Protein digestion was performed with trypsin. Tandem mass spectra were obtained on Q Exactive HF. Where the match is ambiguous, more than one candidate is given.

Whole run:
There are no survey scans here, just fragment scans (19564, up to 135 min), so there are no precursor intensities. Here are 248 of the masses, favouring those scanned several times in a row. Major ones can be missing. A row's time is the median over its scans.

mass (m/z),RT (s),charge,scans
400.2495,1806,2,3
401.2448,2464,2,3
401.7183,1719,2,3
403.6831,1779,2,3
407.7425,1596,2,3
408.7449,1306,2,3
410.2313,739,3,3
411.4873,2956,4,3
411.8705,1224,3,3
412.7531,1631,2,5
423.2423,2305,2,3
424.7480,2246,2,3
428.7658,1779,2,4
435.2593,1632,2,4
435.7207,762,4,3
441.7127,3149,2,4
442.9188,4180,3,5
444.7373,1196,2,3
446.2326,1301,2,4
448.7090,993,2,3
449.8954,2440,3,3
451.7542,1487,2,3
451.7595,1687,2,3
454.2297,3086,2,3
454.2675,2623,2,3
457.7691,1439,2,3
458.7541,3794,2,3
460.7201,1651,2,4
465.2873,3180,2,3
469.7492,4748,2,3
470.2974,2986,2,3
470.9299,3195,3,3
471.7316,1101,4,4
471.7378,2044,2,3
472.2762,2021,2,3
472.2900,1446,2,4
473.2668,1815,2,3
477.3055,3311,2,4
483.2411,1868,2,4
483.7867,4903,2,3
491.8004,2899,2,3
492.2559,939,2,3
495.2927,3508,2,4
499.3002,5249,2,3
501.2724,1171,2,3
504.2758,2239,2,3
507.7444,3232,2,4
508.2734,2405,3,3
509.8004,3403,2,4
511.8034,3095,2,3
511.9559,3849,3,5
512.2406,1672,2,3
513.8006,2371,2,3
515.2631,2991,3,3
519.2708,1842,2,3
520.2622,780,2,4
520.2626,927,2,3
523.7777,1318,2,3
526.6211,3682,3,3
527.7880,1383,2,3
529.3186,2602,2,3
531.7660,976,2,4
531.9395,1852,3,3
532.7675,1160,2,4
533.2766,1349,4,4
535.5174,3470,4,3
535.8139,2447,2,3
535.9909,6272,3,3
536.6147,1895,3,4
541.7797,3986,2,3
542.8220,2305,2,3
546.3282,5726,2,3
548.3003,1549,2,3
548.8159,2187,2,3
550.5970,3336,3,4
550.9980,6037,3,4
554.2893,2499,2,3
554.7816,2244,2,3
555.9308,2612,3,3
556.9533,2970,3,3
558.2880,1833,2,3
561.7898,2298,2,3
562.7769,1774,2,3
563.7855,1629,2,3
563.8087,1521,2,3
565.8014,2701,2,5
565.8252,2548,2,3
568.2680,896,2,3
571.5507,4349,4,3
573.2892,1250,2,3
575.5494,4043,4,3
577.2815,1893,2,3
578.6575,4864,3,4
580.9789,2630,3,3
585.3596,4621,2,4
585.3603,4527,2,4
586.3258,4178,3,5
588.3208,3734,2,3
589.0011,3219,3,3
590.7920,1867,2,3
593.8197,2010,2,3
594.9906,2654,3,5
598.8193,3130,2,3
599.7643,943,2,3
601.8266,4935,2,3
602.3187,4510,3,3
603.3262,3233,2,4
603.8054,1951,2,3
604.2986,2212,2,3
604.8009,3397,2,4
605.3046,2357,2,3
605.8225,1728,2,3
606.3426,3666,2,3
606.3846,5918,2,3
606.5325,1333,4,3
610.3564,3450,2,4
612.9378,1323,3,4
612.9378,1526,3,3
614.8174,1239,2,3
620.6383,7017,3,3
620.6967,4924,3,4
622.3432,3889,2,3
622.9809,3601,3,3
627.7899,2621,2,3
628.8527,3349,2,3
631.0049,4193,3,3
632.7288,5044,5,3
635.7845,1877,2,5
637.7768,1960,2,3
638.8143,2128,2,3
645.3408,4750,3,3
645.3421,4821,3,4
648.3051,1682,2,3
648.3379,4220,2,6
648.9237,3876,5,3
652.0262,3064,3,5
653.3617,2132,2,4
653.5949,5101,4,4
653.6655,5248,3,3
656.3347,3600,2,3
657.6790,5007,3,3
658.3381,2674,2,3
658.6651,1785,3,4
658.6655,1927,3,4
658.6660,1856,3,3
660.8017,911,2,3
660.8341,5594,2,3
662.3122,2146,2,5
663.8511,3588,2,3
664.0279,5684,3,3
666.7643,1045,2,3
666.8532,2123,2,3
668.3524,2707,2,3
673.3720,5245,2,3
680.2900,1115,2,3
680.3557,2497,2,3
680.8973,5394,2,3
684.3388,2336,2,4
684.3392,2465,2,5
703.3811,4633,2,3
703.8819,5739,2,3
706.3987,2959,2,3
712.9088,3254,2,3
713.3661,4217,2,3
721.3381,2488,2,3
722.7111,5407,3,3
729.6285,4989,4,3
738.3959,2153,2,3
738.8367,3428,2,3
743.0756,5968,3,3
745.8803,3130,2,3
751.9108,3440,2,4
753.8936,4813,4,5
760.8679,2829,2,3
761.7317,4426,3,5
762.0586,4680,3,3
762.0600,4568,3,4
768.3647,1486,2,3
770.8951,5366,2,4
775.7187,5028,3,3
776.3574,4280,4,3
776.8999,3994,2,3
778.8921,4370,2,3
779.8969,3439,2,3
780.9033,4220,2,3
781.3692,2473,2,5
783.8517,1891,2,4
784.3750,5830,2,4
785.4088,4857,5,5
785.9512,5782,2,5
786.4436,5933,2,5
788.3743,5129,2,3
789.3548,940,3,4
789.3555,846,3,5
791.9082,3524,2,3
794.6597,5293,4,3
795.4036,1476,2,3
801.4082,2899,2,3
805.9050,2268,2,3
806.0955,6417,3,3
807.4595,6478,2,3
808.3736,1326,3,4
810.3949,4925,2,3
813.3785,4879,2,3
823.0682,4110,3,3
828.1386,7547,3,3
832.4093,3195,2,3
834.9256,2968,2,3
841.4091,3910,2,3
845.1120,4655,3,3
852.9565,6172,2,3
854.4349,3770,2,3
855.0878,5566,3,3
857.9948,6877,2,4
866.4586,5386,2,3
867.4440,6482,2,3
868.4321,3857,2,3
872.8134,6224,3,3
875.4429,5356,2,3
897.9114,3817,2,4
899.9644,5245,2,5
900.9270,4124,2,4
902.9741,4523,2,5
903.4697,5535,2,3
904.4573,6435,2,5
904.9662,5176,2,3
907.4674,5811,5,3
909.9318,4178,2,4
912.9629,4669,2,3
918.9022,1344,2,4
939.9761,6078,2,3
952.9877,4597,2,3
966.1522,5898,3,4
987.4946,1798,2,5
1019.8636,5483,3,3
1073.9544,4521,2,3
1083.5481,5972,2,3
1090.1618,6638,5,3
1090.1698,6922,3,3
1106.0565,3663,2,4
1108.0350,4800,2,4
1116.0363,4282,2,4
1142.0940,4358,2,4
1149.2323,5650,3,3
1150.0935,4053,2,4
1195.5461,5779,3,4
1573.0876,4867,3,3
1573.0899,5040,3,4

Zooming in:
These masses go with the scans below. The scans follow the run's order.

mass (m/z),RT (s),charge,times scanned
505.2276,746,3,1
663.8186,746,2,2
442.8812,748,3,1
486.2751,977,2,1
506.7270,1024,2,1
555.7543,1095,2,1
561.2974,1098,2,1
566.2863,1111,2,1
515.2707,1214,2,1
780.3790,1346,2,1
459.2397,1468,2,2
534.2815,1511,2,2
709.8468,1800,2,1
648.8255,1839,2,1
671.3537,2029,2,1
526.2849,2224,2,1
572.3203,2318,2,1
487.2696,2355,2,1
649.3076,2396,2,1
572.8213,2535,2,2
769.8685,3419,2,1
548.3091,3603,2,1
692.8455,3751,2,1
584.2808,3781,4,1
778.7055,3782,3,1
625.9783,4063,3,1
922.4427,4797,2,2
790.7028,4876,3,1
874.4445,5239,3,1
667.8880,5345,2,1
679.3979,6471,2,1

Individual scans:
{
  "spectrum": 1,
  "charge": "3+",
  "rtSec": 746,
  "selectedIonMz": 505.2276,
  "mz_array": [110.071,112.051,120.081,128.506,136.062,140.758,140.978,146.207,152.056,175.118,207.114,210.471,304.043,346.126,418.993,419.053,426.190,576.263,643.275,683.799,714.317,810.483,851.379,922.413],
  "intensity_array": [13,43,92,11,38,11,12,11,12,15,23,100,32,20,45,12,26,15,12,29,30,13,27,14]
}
Leading candidate: FSEEVAHAEDSHR [firm]
Matched peaks: 110.071 Imm-H; 120.081 Imm-F; 175.118 y1; 207.114 a2; 346.126 internal SEE; 426.190 y7^2; 643.275 y5; 683.799 y12^2; 714.317 y6; 851.379 y7; 922.413 y8

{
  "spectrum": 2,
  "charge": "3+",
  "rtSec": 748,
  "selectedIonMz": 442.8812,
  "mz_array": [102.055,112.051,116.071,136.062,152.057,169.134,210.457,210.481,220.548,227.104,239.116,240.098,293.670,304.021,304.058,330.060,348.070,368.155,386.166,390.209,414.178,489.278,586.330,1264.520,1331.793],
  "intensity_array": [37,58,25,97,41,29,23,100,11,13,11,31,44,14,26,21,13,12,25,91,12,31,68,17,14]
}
Leading candidate: QQEPEEPVSQR [good]
Matched peaks: 102.055 Imm-E; 239.116 b2-H2O; 240.098 b2-NH3; 293.670 y5^2; 368.155 b3-H2O; 386.166 b3; 390.209 y3; 489.278 y4; 586.330 y5

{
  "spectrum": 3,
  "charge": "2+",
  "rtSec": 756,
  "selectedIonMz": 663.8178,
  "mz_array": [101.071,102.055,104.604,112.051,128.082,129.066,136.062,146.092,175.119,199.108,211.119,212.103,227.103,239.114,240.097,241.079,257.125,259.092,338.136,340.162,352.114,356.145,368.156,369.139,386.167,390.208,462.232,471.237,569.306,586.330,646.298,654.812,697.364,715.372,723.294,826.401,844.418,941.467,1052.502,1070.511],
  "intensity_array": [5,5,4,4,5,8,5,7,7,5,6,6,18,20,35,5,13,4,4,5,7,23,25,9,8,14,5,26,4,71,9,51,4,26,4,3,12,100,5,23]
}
The same neutral mass as scan 2, in a different charge state and at about the same time. Recurring here: that scan's b3, y3 and y5.
Leading candidate: QQEPEEPVSQR [firm]
Matched peaks: 101.071 a1; 102.055 Imm-E; 175.119 y1; 199.108 internal EP-CO; 227.103 internal EP; 239.114 b2-H2O; 240.097 b2-NH3; 257.125 b2; 259.092 internal EE; 338.136 internal EPE-H2O; 356.145 internal EPE; 368.156 b3-H2O; 369.139 b3-NH3; 386.167 b3; 390.208 y3; 462.232 y8-H2O^2; 471.237 y8^2; 569.306 y5-NH3; 586.330 y5; 654.812 prec-H2O^2; 697.364 y6-H2O; 715.372 y6; 723.294 b6-H2O; 826.401 y7-H2O; 844.418 y7; 941.467 y8; 1052.502 y9-H2O; 1070.511 y9

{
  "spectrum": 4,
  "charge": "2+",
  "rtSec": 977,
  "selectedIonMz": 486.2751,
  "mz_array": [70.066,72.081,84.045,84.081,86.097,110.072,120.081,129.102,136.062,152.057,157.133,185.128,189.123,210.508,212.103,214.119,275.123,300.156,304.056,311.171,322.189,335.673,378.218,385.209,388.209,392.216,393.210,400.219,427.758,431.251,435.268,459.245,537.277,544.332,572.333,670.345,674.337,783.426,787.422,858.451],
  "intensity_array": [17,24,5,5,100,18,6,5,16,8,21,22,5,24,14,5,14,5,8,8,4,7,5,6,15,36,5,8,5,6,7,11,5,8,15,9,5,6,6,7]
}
Leading candidate: no confident match

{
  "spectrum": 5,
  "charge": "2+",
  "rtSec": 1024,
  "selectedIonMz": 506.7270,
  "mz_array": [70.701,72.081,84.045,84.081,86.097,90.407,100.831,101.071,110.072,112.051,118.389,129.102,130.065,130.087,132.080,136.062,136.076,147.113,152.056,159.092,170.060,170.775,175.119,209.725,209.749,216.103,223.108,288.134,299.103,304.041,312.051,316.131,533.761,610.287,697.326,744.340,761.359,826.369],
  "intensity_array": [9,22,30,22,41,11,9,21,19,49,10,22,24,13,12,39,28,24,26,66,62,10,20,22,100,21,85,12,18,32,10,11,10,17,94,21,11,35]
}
Leading candidate: WESGYNTR [good]
Matched peaks: 84.045 Imm-E-H2O; 136.076 Imm-Y; 159.092 Imm-W; 175.119 y1; 288.134 a2; 316.131 b2; 610.287 y5; 697.326 y6; 826.369 y7

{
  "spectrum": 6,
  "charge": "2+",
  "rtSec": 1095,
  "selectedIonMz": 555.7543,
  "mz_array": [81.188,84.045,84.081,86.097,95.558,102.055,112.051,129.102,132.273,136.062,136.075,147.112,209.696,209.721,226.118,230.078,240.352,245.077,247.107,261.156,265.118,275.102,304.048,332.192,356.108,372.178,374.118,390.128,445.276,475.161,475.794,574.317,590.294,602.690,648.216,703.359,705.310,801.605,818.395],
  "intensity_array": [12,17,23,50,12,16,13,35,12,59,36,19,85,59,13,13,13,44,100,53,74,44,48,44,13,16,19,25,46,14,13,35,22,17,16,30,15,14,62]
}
Leading candidate: EYDEELANK [good]
Matched peaks: 84.045 Imm-E-H2O; 84.081 Imm-K-NH3; 86.097 Imm-L/I; 102.055 a1; 129.102 y1-H2O; 136.075 Imm-Y; 147.112 y1; 245.077 internal DE; 261.156 y2; 265.118 a2; 275.102 b2-H2O; 332.192 y3; 356.108 internal DEE-H2O; 372.178 internal EEL; 374.118 internal DEE; 390.128 b3-H2O; 445.276 y4; 574.317 y5; 648.216 b5-H2O; 703.359 y6; 818.395 y7

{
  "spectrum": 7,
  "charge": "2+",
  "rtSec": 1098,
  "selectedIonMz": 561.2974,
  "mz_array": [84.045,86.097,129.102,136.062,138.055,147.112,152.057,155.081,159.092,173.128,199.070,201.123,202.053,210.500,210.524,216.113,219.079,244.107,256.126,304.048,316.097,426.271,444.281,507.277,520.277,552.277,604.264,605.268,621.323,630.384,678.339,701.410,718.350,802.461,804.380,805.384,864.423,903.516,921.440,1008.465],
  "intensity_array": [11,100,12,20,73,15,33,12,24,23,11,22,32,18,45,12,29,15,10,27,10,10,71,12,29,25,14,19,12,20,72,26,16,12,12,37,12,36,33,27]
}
Leading candidate: AM(+15.99)TTASVPTVK [firm]
Matched peaks: 129.102 y1-H2O; 147.112 y1; 155.081 b2-CH4SO; 219.079 b2; 256.126 b3-CH4SO; 426.271 y4-H2O; 444.281 y4; 630.384 y6; 701.410 y7; 802.461 y8; 903.516 y9

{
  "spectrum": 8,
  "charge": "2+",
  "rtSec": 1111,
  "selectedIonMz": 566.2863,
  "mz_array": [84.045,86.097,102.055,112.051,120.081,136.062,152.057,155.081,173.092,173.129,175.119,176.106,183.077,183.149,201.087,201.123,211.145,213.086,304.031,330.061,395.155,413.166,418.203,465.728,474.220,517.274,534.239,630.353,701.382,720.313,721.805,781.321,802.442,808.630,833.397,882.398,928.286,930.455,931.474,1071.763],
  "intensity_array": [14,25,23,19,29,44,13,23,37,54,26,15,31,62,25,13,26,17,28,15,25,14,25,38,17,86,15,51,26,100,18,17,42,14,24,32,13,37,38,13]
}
Leading candidate: EAETAIVQDR [firm]
Matched peaks: 84.045 Imm-E-H2O; 86.097 Imm-L/I; 102.055 a1; 173.092 a2; 175.119 y1; 183.077 b2-H2O; 201.087 b2; 413.166 b4-H2O; 418.203 y3; 517.274 y4; 630.353 y5; 701.382 y6; 802.442 y7; 931.474 y8

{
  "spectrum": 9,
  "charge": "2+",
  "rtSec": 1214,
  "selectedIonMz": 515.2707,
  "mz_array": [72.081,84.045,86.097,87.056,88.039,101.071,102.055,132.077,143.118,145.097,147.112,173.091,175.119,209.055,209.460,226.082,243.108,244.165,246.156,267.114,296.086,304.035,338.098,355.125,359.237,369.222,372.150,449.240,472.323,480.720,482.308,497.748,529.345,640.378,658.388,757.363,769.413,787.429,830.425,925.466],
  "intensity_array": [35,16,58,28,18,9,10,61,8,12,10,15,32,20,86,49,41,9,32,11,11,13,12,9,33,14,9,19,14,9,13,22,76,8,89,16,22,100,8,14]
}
Leading candidate: NQEEGLIAR [firm]
Matched peaks: 84.045 Imm-E-H2O; 86.097 Imm-L/I; 87.056 a1; 101.071 Imm-Q; 102.055 Imm-E; 175.119 y1; 226.082 b2-NH3; 243.108 b2; 246.156 y2; 355.125 b3-NH3; 359.237 y3; 372.150 b3; 449.240 y8-H2O^2; 472.323 y4; 529.345 y5; 640.378 y6-H2O; 658.388 y6; 769.413 y7-H2O; 787.429 y7

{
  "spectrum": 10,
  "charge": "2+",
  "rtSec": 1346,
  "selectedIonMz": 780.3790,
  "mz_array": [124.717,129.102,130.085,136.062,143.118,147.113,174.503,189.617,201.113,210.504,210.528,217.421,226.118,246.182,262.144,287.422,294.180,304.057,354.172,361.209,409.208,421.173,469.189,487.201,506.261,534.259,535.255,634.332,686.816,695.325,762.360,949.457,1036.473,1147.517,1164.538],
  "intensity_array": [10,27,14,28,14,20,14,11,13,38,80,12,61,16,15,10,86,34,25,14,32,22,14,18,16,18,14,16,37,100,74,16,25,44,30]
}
Leading candidate: GIPQQSAEDSSVVDK [firm]
Matched peaks: 129.102 y1-H2O; 130.085 y1-NH3; 143.118 a2; 147.113 y1; 262.144 y2; 361.209 y3; 634.332 y6; 686.816 y13-NH3^2; 695.325 y13^2; 949.457 y9; 1036.473 y10; 1147.517 y11-NH3; 1164.538 y11

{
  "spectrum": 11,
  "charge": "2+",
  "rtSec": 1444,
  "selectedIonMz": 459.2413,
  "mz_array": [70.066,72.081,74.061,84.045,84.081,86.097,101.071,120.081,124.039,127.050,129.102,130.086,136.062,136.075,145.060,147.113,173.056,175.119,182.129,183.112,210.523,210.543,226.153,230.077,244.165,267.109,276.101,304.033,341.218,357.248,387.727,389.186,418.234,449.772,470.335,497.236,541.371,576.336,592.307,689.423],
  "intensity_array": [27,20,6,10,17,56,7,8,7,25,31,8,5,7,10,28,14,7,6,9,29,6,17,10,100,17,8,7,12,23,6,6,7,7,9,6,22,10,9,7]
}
Leading candidate: GDGM(+15.99)ALLPK [firm]
Matched peaks: 70.066 Imm-P; 84.081 Imm-K-NH3; 86.097 Imm-L/I; 129.102 y1-H2O; 130.086 y1-NH3; 145.060 a2; 147.113 y1; 173.056 b2; 226.153 y2-H2O; 230.077 b3; 244.165 y2; 276.101 internal GM(+15.99)A; 357.248 y3; 389.186 internal GM(+15.99)AL; 470.335 y4; 497.236 b6-CH4SO; 541.371 y5

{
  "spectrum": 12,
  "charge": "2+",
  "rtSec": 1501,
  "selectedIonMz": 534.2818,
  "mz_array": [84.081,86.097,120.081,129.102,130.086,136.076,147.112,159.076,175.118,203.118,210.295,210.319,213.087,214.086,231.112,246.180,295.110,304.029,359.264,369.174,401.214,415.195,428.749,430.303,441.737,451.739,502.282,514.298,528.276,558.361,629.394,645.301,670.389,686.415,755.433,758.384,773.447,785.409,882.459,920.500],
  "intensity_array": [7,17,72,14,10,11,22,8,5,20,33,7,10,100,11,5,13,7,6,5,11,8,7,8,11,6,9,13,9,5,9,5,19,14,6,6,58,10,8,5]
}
Leading candidate: FM(+15.99)SGAQALVK [firm]
Matched peaks: 84.081 Imm-K-NH3; 86.097 Imm-L/I; 120.081 Imm-F; 129.102 y1-H2O; 130.086 y1-NH3; 147.112 y1; 231.112 b2-CH4SO; 246.180 y2; 295.110 b2; 359.264 y3; 430.303 y4; 451.739 y9-H2O^2; 502.282 prec-CH4SO^2; 558.361 y5; 629.394 y6; 645.301 b7-CH4SO; 686.415 y7; 755.433 y8-H2O; 758.384 b8-CH4SO; 773.447 y8
Probable second peptide in the scan: GEPDGVLPER/2 at m/z 534.77, with 175.118 y1; 401.214 y3; 514.298 y4; 670.389 y6; 785.409 y7

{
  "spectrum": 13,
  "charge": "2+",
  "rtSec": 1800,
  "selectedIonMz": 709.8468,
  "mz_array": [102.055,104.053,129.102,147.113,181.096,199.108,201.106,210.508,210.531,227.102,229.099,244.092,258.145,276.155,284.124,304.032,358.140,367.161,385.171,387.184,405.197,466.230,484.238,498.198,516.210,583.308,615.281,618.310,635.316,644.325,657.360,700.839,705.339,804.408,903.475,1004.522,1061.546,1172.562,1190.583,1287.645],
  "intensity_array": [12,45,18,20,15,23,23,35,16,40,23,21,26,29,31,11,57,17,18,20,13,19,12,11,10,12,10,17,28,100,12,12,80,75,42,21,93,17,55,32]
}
Leading candidate: MPEGTVVSNVEEK [firm]
Matched peaks: 102.055 Imm-E; 104.053 Imm-M; 129.102 y1-H2O; 147.113 y1; 199.108 internal PE-CO; 201.106 a2; 227.102 internal PE; 229.099 b2; 258.145 y2-H2O; 276.155 y2; 284.124 internal PEG; 358.140 b3; 385.171 internal PEGT; 387.184 y3-H2O; 405.197 y3; 484.238 internal PEGTV; 498.198 b5-H2O; 516.210 b5; 583.308 internal PEGTVV; 615.281 b6; 618.310 y5; 635.316 y12-H2O^2; 644.325 y12^2; 700.839 prec-H2O^2; 705.339 y6; 804.408 y7; 903.475 y8; 1004.522 y9; 1061.546 y10; 1190.583 y11; 1287.645 y12

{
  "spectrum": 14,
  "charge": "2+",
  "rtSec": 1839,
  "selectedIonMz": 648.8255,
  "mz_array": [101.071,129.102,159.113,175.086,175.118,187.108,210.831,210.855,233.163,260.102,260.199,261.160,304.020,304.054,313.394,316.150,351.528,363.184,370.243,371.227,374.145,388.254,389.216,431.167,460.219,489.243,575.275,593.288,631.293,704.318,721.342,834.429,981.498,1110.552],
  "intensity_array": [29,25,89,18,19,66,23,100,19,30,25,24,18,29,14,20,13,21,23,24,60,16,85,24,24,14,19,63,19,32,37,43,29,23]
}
Leading candidate: SVEFLQSQSGSK [good]
Matched peaks: 101.071 Imm-Q; 129.102 y1-H2O; 159.113 a2; 187.108 b2; 316.150 b3; 389.216 internal FLQ; 575.275 y6-H2O; 593.288 y6; 704.318 y7-NH3; 721.342 y7; 834.429 y8; 981.498 y9; 1110.552 y10

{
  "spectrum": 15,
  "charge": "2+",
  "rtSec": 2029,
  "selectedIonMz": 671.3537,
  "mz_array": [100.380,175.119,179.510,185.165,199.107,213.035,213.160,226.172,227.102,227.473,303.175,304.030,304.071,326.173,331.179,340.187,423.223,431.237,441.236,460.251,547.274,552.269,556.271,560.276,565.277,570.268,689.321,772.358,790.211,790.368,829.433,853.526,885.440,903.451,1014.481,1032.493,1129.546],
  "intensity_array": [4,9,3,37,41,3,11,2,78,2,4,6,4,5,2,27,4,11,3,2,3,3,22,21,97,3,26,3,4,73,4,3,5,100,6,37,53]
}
Leading candidate: LVPELTEEQQR [firm]
Matched peaks: 175.119 y1; 185.165 a2; 199.107 internal PE-CO; 213.160 b2; 227.102 internal PE; 303.175 y2; 326.173 internal VPE; 340.187 internal PEL; 431.237 y3; 441.236 internal PELT; 556.271 y9-H2O^2; 560.276 y4; 565.277 y9^2; 689.321 y5; 772.358 y6-H2O; 790.368 y6; 885.440 y7-H2O; 903.451 y7; 1014.481 y8-H2O; 1032.493 y8; 1129.546 y9

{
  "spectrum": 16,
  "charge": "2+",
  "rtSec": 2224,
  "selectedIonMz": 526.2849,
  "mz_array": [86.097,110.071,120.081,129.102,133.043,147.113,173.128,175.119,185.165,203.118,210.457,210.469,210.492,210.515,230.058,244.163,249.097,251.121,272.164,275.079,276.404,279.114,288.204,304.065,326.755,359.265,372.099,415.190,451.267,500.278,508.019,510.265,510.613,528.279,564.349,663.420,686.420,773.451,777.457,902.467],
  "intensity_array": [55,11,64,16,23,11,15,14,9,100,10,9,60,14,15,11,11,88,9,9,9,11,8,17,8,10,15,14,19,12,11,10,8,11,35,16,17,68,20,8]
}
Relative to scan 12, this peptide measures about 15.99 Da lighter. Recurring here: that scan's y1, y3, y7 and y8. Moved by the same mass: that scan's b2 to 279.114.
Leading candidate: FMSGAQALVK [good]
Matched peaks: 86.097 Imm-L/I; 120.081 Imm-F; 129.102 y1-H2O; 147.113 y1; 251.121 a2; 279.114 b2; 359.265 y3; 686.420 y7; 773.451 y8
Probable second peptide in the scan: C(+57.02)NNVLYLR/2 at m/z 526.27, with 175.119 y1; 275.079 b2; 288.204 y2; 451.267 y3; 564.349 y4; 663.420 y5; 777.457 y6

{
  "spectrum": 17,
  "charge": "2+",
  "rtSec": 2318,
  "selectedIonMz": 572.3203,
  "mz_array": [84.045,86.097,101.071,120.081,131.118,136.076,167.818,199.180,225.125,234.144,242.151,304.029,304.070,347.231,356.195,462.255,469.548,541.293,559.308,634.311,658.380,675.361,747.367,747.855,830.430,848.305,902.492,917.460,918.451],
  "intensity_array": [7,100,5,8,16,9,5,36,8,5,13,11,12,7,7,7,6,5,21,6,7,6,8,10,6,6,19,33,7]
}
Leading candidate: LQNLNVDLSK [firm]
Matched peaks: 84.045 Imm-Q-NH3; 86.097 Imm-L/I; 101.071 Imm-Q; 225.125 b2-NH3; 234.144 y2; 242.151 b2; 347.231 y3; 356.195 b3; 462.255 y4; 675.361 y6; 902.492 y8

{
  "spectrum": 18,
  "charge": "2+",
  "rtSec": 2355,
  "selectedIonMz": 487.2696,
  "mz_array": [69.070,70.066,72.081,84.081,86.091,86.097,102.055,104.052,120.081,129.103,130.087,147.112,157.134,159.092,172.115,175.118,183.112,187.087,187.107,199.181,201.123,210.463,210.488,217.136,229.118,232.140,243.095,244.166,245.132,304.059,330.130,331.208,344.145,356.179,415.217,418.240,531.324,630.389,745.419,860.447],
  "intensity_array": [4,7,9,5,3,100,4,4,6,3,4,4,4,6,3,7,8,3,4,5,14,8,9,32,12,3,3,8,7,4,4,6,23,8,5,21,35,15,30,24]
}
Leading candidate: IDDVLSGVR [firm]
Matched peaks: 72.081 Imm-V; 86.097 Imm-L/I; 175.118 y1; 201.123 a2; 229.118 b2; 330.130 internal DDV; 331.208 y3; 344.145 b3; 415.217 internal DVLS; 418.240 y4; 531.324 y5; 630.389 y6; 745.419 y7; 860.447 y8

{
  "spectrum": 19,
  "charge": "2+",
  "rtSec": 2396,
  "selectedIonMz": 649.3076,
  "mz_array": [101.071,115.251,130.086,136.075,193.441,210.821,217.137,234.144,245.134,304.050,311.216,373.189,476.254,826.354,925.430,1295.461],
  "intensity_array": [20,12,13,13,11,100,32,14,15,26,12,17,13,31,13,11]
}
Leading candidate: MLQVSQDFDSK [good]
Matched peaks: 101.071 Imm-Q; 130.086 y1-NH3; 217.137 a2; 234.144 y2; 245.134 b2; 373.189 b3; 826.354 y7; 925.430 y8

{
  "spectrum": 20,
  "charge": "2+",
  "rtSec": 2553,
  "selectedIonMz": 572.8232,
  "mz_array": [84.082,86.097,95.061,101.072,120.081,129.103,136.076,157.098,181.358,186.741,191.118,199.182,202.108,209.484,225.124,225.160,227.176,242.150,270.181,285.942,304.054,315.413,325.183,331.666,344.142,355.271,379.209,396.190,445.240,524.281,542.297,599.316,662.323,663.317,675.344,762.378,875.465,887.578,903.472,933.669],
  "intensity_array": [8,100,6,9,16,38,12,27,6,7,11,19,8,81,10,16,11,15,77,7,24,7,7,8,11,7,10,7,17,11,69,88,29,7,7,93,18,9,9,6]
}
Leading candidate: GVLLYGPPGSGK [firm]
Matched peaks: 84.082 Imm-K-NH3; 86.097 Imm-L/I; 129.103 a2; 136.076 Imm-Y; 157.098 b2; 199.182 internal LL-CO; 227.176 internal LL; 270.181 b3; 396.190 internal PPGSG; 445.240 y5; 524.281 y6-H2O; 542.297 y6; 599.316 y7; 762.378 y8; 875.465 y9

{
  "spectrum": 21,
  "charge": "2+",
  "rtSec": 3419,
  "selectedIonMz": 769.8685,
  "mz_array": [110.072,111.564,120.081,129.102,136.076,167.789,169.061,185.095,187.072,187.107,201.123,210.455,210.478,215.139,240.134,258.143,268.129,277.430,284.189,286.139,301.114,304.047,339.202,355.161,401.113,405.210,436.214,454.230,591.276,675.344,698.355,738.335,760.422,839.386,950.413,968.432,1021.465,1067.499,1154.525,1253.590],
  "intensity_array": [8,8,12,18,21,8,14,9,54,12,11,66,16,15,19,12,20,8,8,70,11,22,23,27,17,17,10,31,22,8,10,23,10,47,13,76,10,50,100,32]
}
Leading candidate: EGVVSVETFADETR [firm]
Matched peaks: 120.081 Imm-F; 169.061 b2-H2O; 187.072 b2; 187.107 internal VS; 258.143 a3; 268.129 b3-H2O; 286.139 b3; 405.210 y3; 454.230 b5-H2O; 591.276 y5; 738.335 y6; 839.386 y7; 950.413 y8-H2O; 968.432 y8; 1067.499 y9; 1154.525 y10; 1253.590 y11

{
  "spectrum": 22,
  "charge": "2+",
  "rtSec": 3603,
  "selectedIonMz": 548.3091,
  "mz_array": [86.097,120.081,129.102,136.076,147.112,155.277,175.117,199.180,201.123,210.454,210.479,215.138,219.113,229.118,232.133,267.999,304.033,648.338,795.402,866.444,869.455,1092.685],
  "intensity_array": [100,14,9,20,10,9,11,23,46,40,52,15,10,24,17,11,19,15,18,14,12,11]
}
Leading candidate: no peptide assigned

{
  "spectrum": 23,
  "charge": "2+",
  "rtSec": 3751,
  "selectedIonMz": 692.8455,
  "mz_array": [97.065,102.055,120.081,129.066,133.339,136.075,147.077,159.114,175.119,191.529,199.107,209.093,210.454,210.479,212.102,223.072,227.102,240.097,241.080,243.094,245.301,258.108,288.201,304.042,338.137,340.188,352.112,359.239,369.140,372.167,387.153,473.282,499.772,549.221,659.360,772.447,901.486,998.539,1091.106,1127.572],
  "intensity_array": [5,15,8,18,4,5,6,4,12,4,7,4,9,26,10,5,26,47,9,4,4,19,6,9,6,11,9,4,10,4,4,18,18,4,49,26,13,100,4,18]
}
Leading candidate: EQEPEIWNAIR [firm]
Matched peaks: 102.055 a1; 175.119 y1; 199.107 internal EP-CO; 209.093 internal EP-H2O; 227.102 internal EP; 240.097 b2-H2O; 241.080 b2-NH3; 258.108 b2; 288.201 y2; 340.188 internal PEI; 359.239 y3; 369.140 b3-H2O; 372.167 internal WNA; 387.153 b3; 473.282 y4; 499.772 y8^2; 659.360 y5; 772.447 y6; 901.486 y7; 998.539 y8; 1127.572 y9

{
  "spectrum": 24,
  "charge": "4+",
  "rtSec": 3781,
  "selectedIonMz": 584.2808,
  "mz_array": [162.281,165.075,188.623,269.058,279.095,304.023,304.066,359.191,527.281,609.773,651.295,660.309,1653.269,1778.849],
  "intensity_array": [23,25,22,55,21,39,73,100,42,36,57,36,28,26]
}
Leading candidate: FFGPSHHFGGFTPLYDPAPDK [tentative]
Matched peaks: 279.095 internal YD; 359.191 y3; 527.281 y5; 609.773 b11^2; 651.295 b12-H2O^2; 660.309 b12^2

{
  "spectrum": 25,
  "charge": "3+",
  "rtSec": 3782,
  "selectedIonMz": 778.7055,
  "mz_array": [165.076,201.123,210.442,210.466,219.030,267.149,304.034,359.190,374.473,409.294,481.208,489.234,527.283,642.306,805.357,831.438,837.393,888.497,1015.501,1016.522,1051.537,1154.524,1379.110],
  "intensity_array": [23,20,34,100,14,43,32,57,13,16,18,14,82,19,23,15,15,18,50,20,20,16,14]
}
Leading candidate: FFGPSHHFGGFTPLYDPAPDK [good]
Matched peaks: 267.149 a2; 359.190 y3; 489.234 internal PLYD; 527.283 y5; 642.306 y6; 805.357 y7; 1015.501 y9

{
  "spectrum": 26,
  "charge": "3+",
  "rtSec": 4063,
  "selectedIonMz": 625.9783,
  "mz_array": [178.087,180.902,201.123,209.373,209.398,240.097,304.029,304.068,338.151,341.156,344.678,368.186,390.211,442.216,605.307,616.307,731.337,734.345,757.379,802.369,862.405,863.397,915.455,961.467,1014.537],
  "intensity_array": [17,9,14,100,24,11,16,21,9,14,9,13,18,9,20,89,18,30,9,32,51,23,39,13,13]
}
Leading candidate: AHEGPLEQVLADPEGWK [firm]
Matched peaks: 338.151 b3; 390.211 y3; 605.307 b6; 616.307 y5; 731.337 y6; 734.345 b7; 802.369 y7; 862.405 b8; 915.455 y8; 961.467 b9; 1014.537 y9

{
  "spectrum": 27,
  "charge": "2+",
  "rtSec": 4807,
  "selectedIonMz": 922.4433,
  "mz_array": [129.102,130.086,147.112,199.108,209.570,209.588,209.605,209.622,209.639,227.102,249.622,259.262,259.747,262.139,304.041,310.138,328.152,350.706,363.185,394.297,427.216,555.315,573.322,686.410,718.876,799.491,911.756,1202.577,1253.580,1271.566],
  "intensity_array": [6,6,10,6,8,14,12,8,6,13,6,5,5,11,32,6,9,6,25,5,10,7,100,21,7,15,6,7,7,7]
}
Leading candidate: unknown

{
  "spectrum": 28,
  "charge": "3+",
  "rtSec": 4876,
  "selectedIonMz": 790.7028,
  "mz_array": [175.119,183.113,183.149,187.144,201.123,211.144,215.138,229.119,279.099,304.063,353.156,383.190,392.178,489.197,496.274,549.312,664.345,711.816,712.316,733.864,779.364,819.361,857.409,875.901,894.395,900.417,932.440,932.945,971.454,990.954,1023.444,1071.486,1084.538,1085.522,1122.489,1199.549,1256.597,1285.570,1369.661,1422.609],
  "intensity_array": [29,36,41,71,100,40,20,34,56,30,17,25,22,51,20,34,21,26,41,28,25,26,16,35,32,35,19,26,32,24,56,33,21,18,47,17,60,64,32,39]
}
Leading candidate: EVYDLLSQHYVEDDDNLFR [firm]
Matched peaks: 175.119 y1; 201.123 a2; 229.119 b2; 279.099 internal YD; 353.156 internal SQH; 392.178 b3; 489.197 b4-H2O; 549.312 y4; 664.345 y5; 711.816 y11^2; 712.316 y11^2 isotope; 779.364 y6; 819.361 y13^2; 875.901 y14^2; 894.395 y7; 932.440 y15^2; 932.945 y15^2 isotope; 1023.444 y8; 1071.486 y17^2; 1085.522 b9; 1122.489 y9; 1285.570 y10; 1422.609 y11
Probable second peptide in the scan: LPIGDLATQYFADR/2 at m/z 790.41, with 211.144 b2; 496.274 b5; 900.417 y7; 971.454 y8; 1084.538 y9; 1369.661 y12

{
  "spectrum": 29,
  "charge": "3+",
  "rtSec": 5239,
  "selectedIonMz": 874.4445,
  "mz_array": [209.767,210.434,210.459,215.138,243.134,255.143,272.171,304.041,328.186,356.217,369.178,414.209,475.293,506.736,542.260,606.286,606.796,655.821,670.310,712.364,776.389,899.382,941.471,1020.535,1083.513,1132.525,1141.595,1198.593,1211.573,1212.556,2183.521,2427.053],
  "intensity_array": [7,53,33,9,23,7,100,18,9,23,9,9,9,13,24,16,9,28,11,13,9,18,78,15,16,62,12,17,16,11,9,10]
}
Leading candidate: REQPGDSELAQVLGSLPGVDVSDPR [good]
Matched peaks: 215.138 internal EL-CO; 243.134 internal EL; 255.143 y2-NH3; 272.171 y2; 369.178 internal PGVD; 414.209 b3; 506.736 b9^2; 542.260 b10^2; 606.286 b11^2; 655.821 b12^2; 670.310 y6-H2O; 712.364 b13^2; 899.382 b8; 941.471 y9; 1083.513 b10; 1141.595 y11; 1198.593 y12; 1211.573 b11

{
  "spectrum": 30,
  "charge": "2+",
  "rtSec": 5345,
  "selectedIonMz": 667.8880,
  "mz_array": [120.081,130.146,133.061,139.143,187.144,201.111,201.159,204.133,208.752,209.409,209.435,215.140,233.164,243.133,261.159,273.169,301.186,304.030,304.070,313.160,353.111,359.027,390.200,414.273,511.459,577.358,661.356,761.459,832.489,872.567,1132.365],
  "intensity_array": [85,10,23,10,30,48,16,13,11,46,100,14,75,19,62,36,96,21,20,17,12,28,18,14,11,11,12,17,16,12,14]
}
Leading candidate: FLELALYALPGK [firm]
Matched peaks: 120.081 Imm-F; 204.133 y2; 215.140 internal LE-CO; 233.164 a2; 243.133 internal LE; 261.159 b2; 301.186 y3; 390.200 b3; 414.273 y4; 761.459 y7; 832.489 y8

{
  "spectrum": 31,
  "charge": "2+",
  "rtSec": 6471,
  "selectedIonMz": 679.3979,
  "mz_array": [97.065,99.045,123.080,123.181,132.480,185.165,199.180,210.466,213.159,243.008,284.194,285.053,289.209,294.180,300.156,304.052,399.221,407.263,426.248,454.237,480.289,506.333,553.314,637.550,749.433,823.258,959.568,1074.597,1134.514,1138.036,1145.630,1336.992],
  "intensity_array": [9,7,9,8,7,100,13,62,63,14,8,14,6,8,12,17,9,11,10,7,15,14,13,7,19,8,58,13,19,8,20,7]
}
Leading candidate: VLADPLGWVLFK [firm]
Matched peaks: 185.165 a2; 213.159 b2; 284.194 b3; 294.180 y2; 300.156 internal LAD; 399.221 b4; 407.263 y3; 480.289 y8^2; 506.333 y4; 553.314 internal PLGWV; 749.433 y6; 959.568 y8; 1074.597 y9; 1145.630 y10

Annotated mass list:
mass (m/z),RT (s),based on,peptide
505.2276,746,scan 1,FSEEVAHAEDSHR
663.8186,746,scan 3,QQEPEEPVSQR
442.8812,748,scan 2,QQEPEEPVSQR
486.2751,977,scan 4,unknown
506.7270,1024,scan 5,WESGYNTR
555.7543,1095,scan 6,EYDEELANK
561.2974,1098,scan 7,AM(+15.99)TTASVPTVK
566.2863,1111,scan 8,EAETAIVQDR
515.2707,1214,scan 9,NQEEGLIAR
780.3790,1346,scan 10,GIPQQSAEDSSVVDK
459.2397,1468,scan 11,GDGM(+15.99)ALLPK
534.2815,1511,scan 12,FM(+15.99)SGAQALVK
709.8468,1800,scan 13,MPEGTVVSNVEEK
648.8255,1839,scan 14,SVEFLQSQSGSK
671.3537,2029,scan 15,LVPELTEEQQR
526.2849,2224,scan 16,FMSGAQALVK
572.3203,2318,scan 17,LQNLNVDLSK
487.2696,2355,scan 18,IDDVLSGVR
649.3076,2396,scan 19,MLQVSQDFDSK
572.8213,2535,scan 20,GVLLYGPPGSGK
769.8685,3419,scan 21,EGVVSVETFADETR
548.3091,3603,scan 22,unknown
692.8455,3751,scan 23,EQEPEIWNAIR
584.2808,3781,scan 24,FFGPSHHFGGFTPLYDPAPDK (uncertain)
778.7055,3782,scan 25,FFGPSHHFGGFTPLYDPAPDK
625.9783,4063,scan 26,AHEGPLEQVLADPEGWK
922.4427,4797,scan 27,unknown
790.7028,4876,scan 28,EVYDLLSQHYVEDDDNLFR
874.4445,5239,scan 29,REQPGDSELAQVLGSLPGVDVSDPR
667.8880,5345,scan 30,FLELALYALPGK
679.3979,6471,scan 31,VLADPLGWVLFK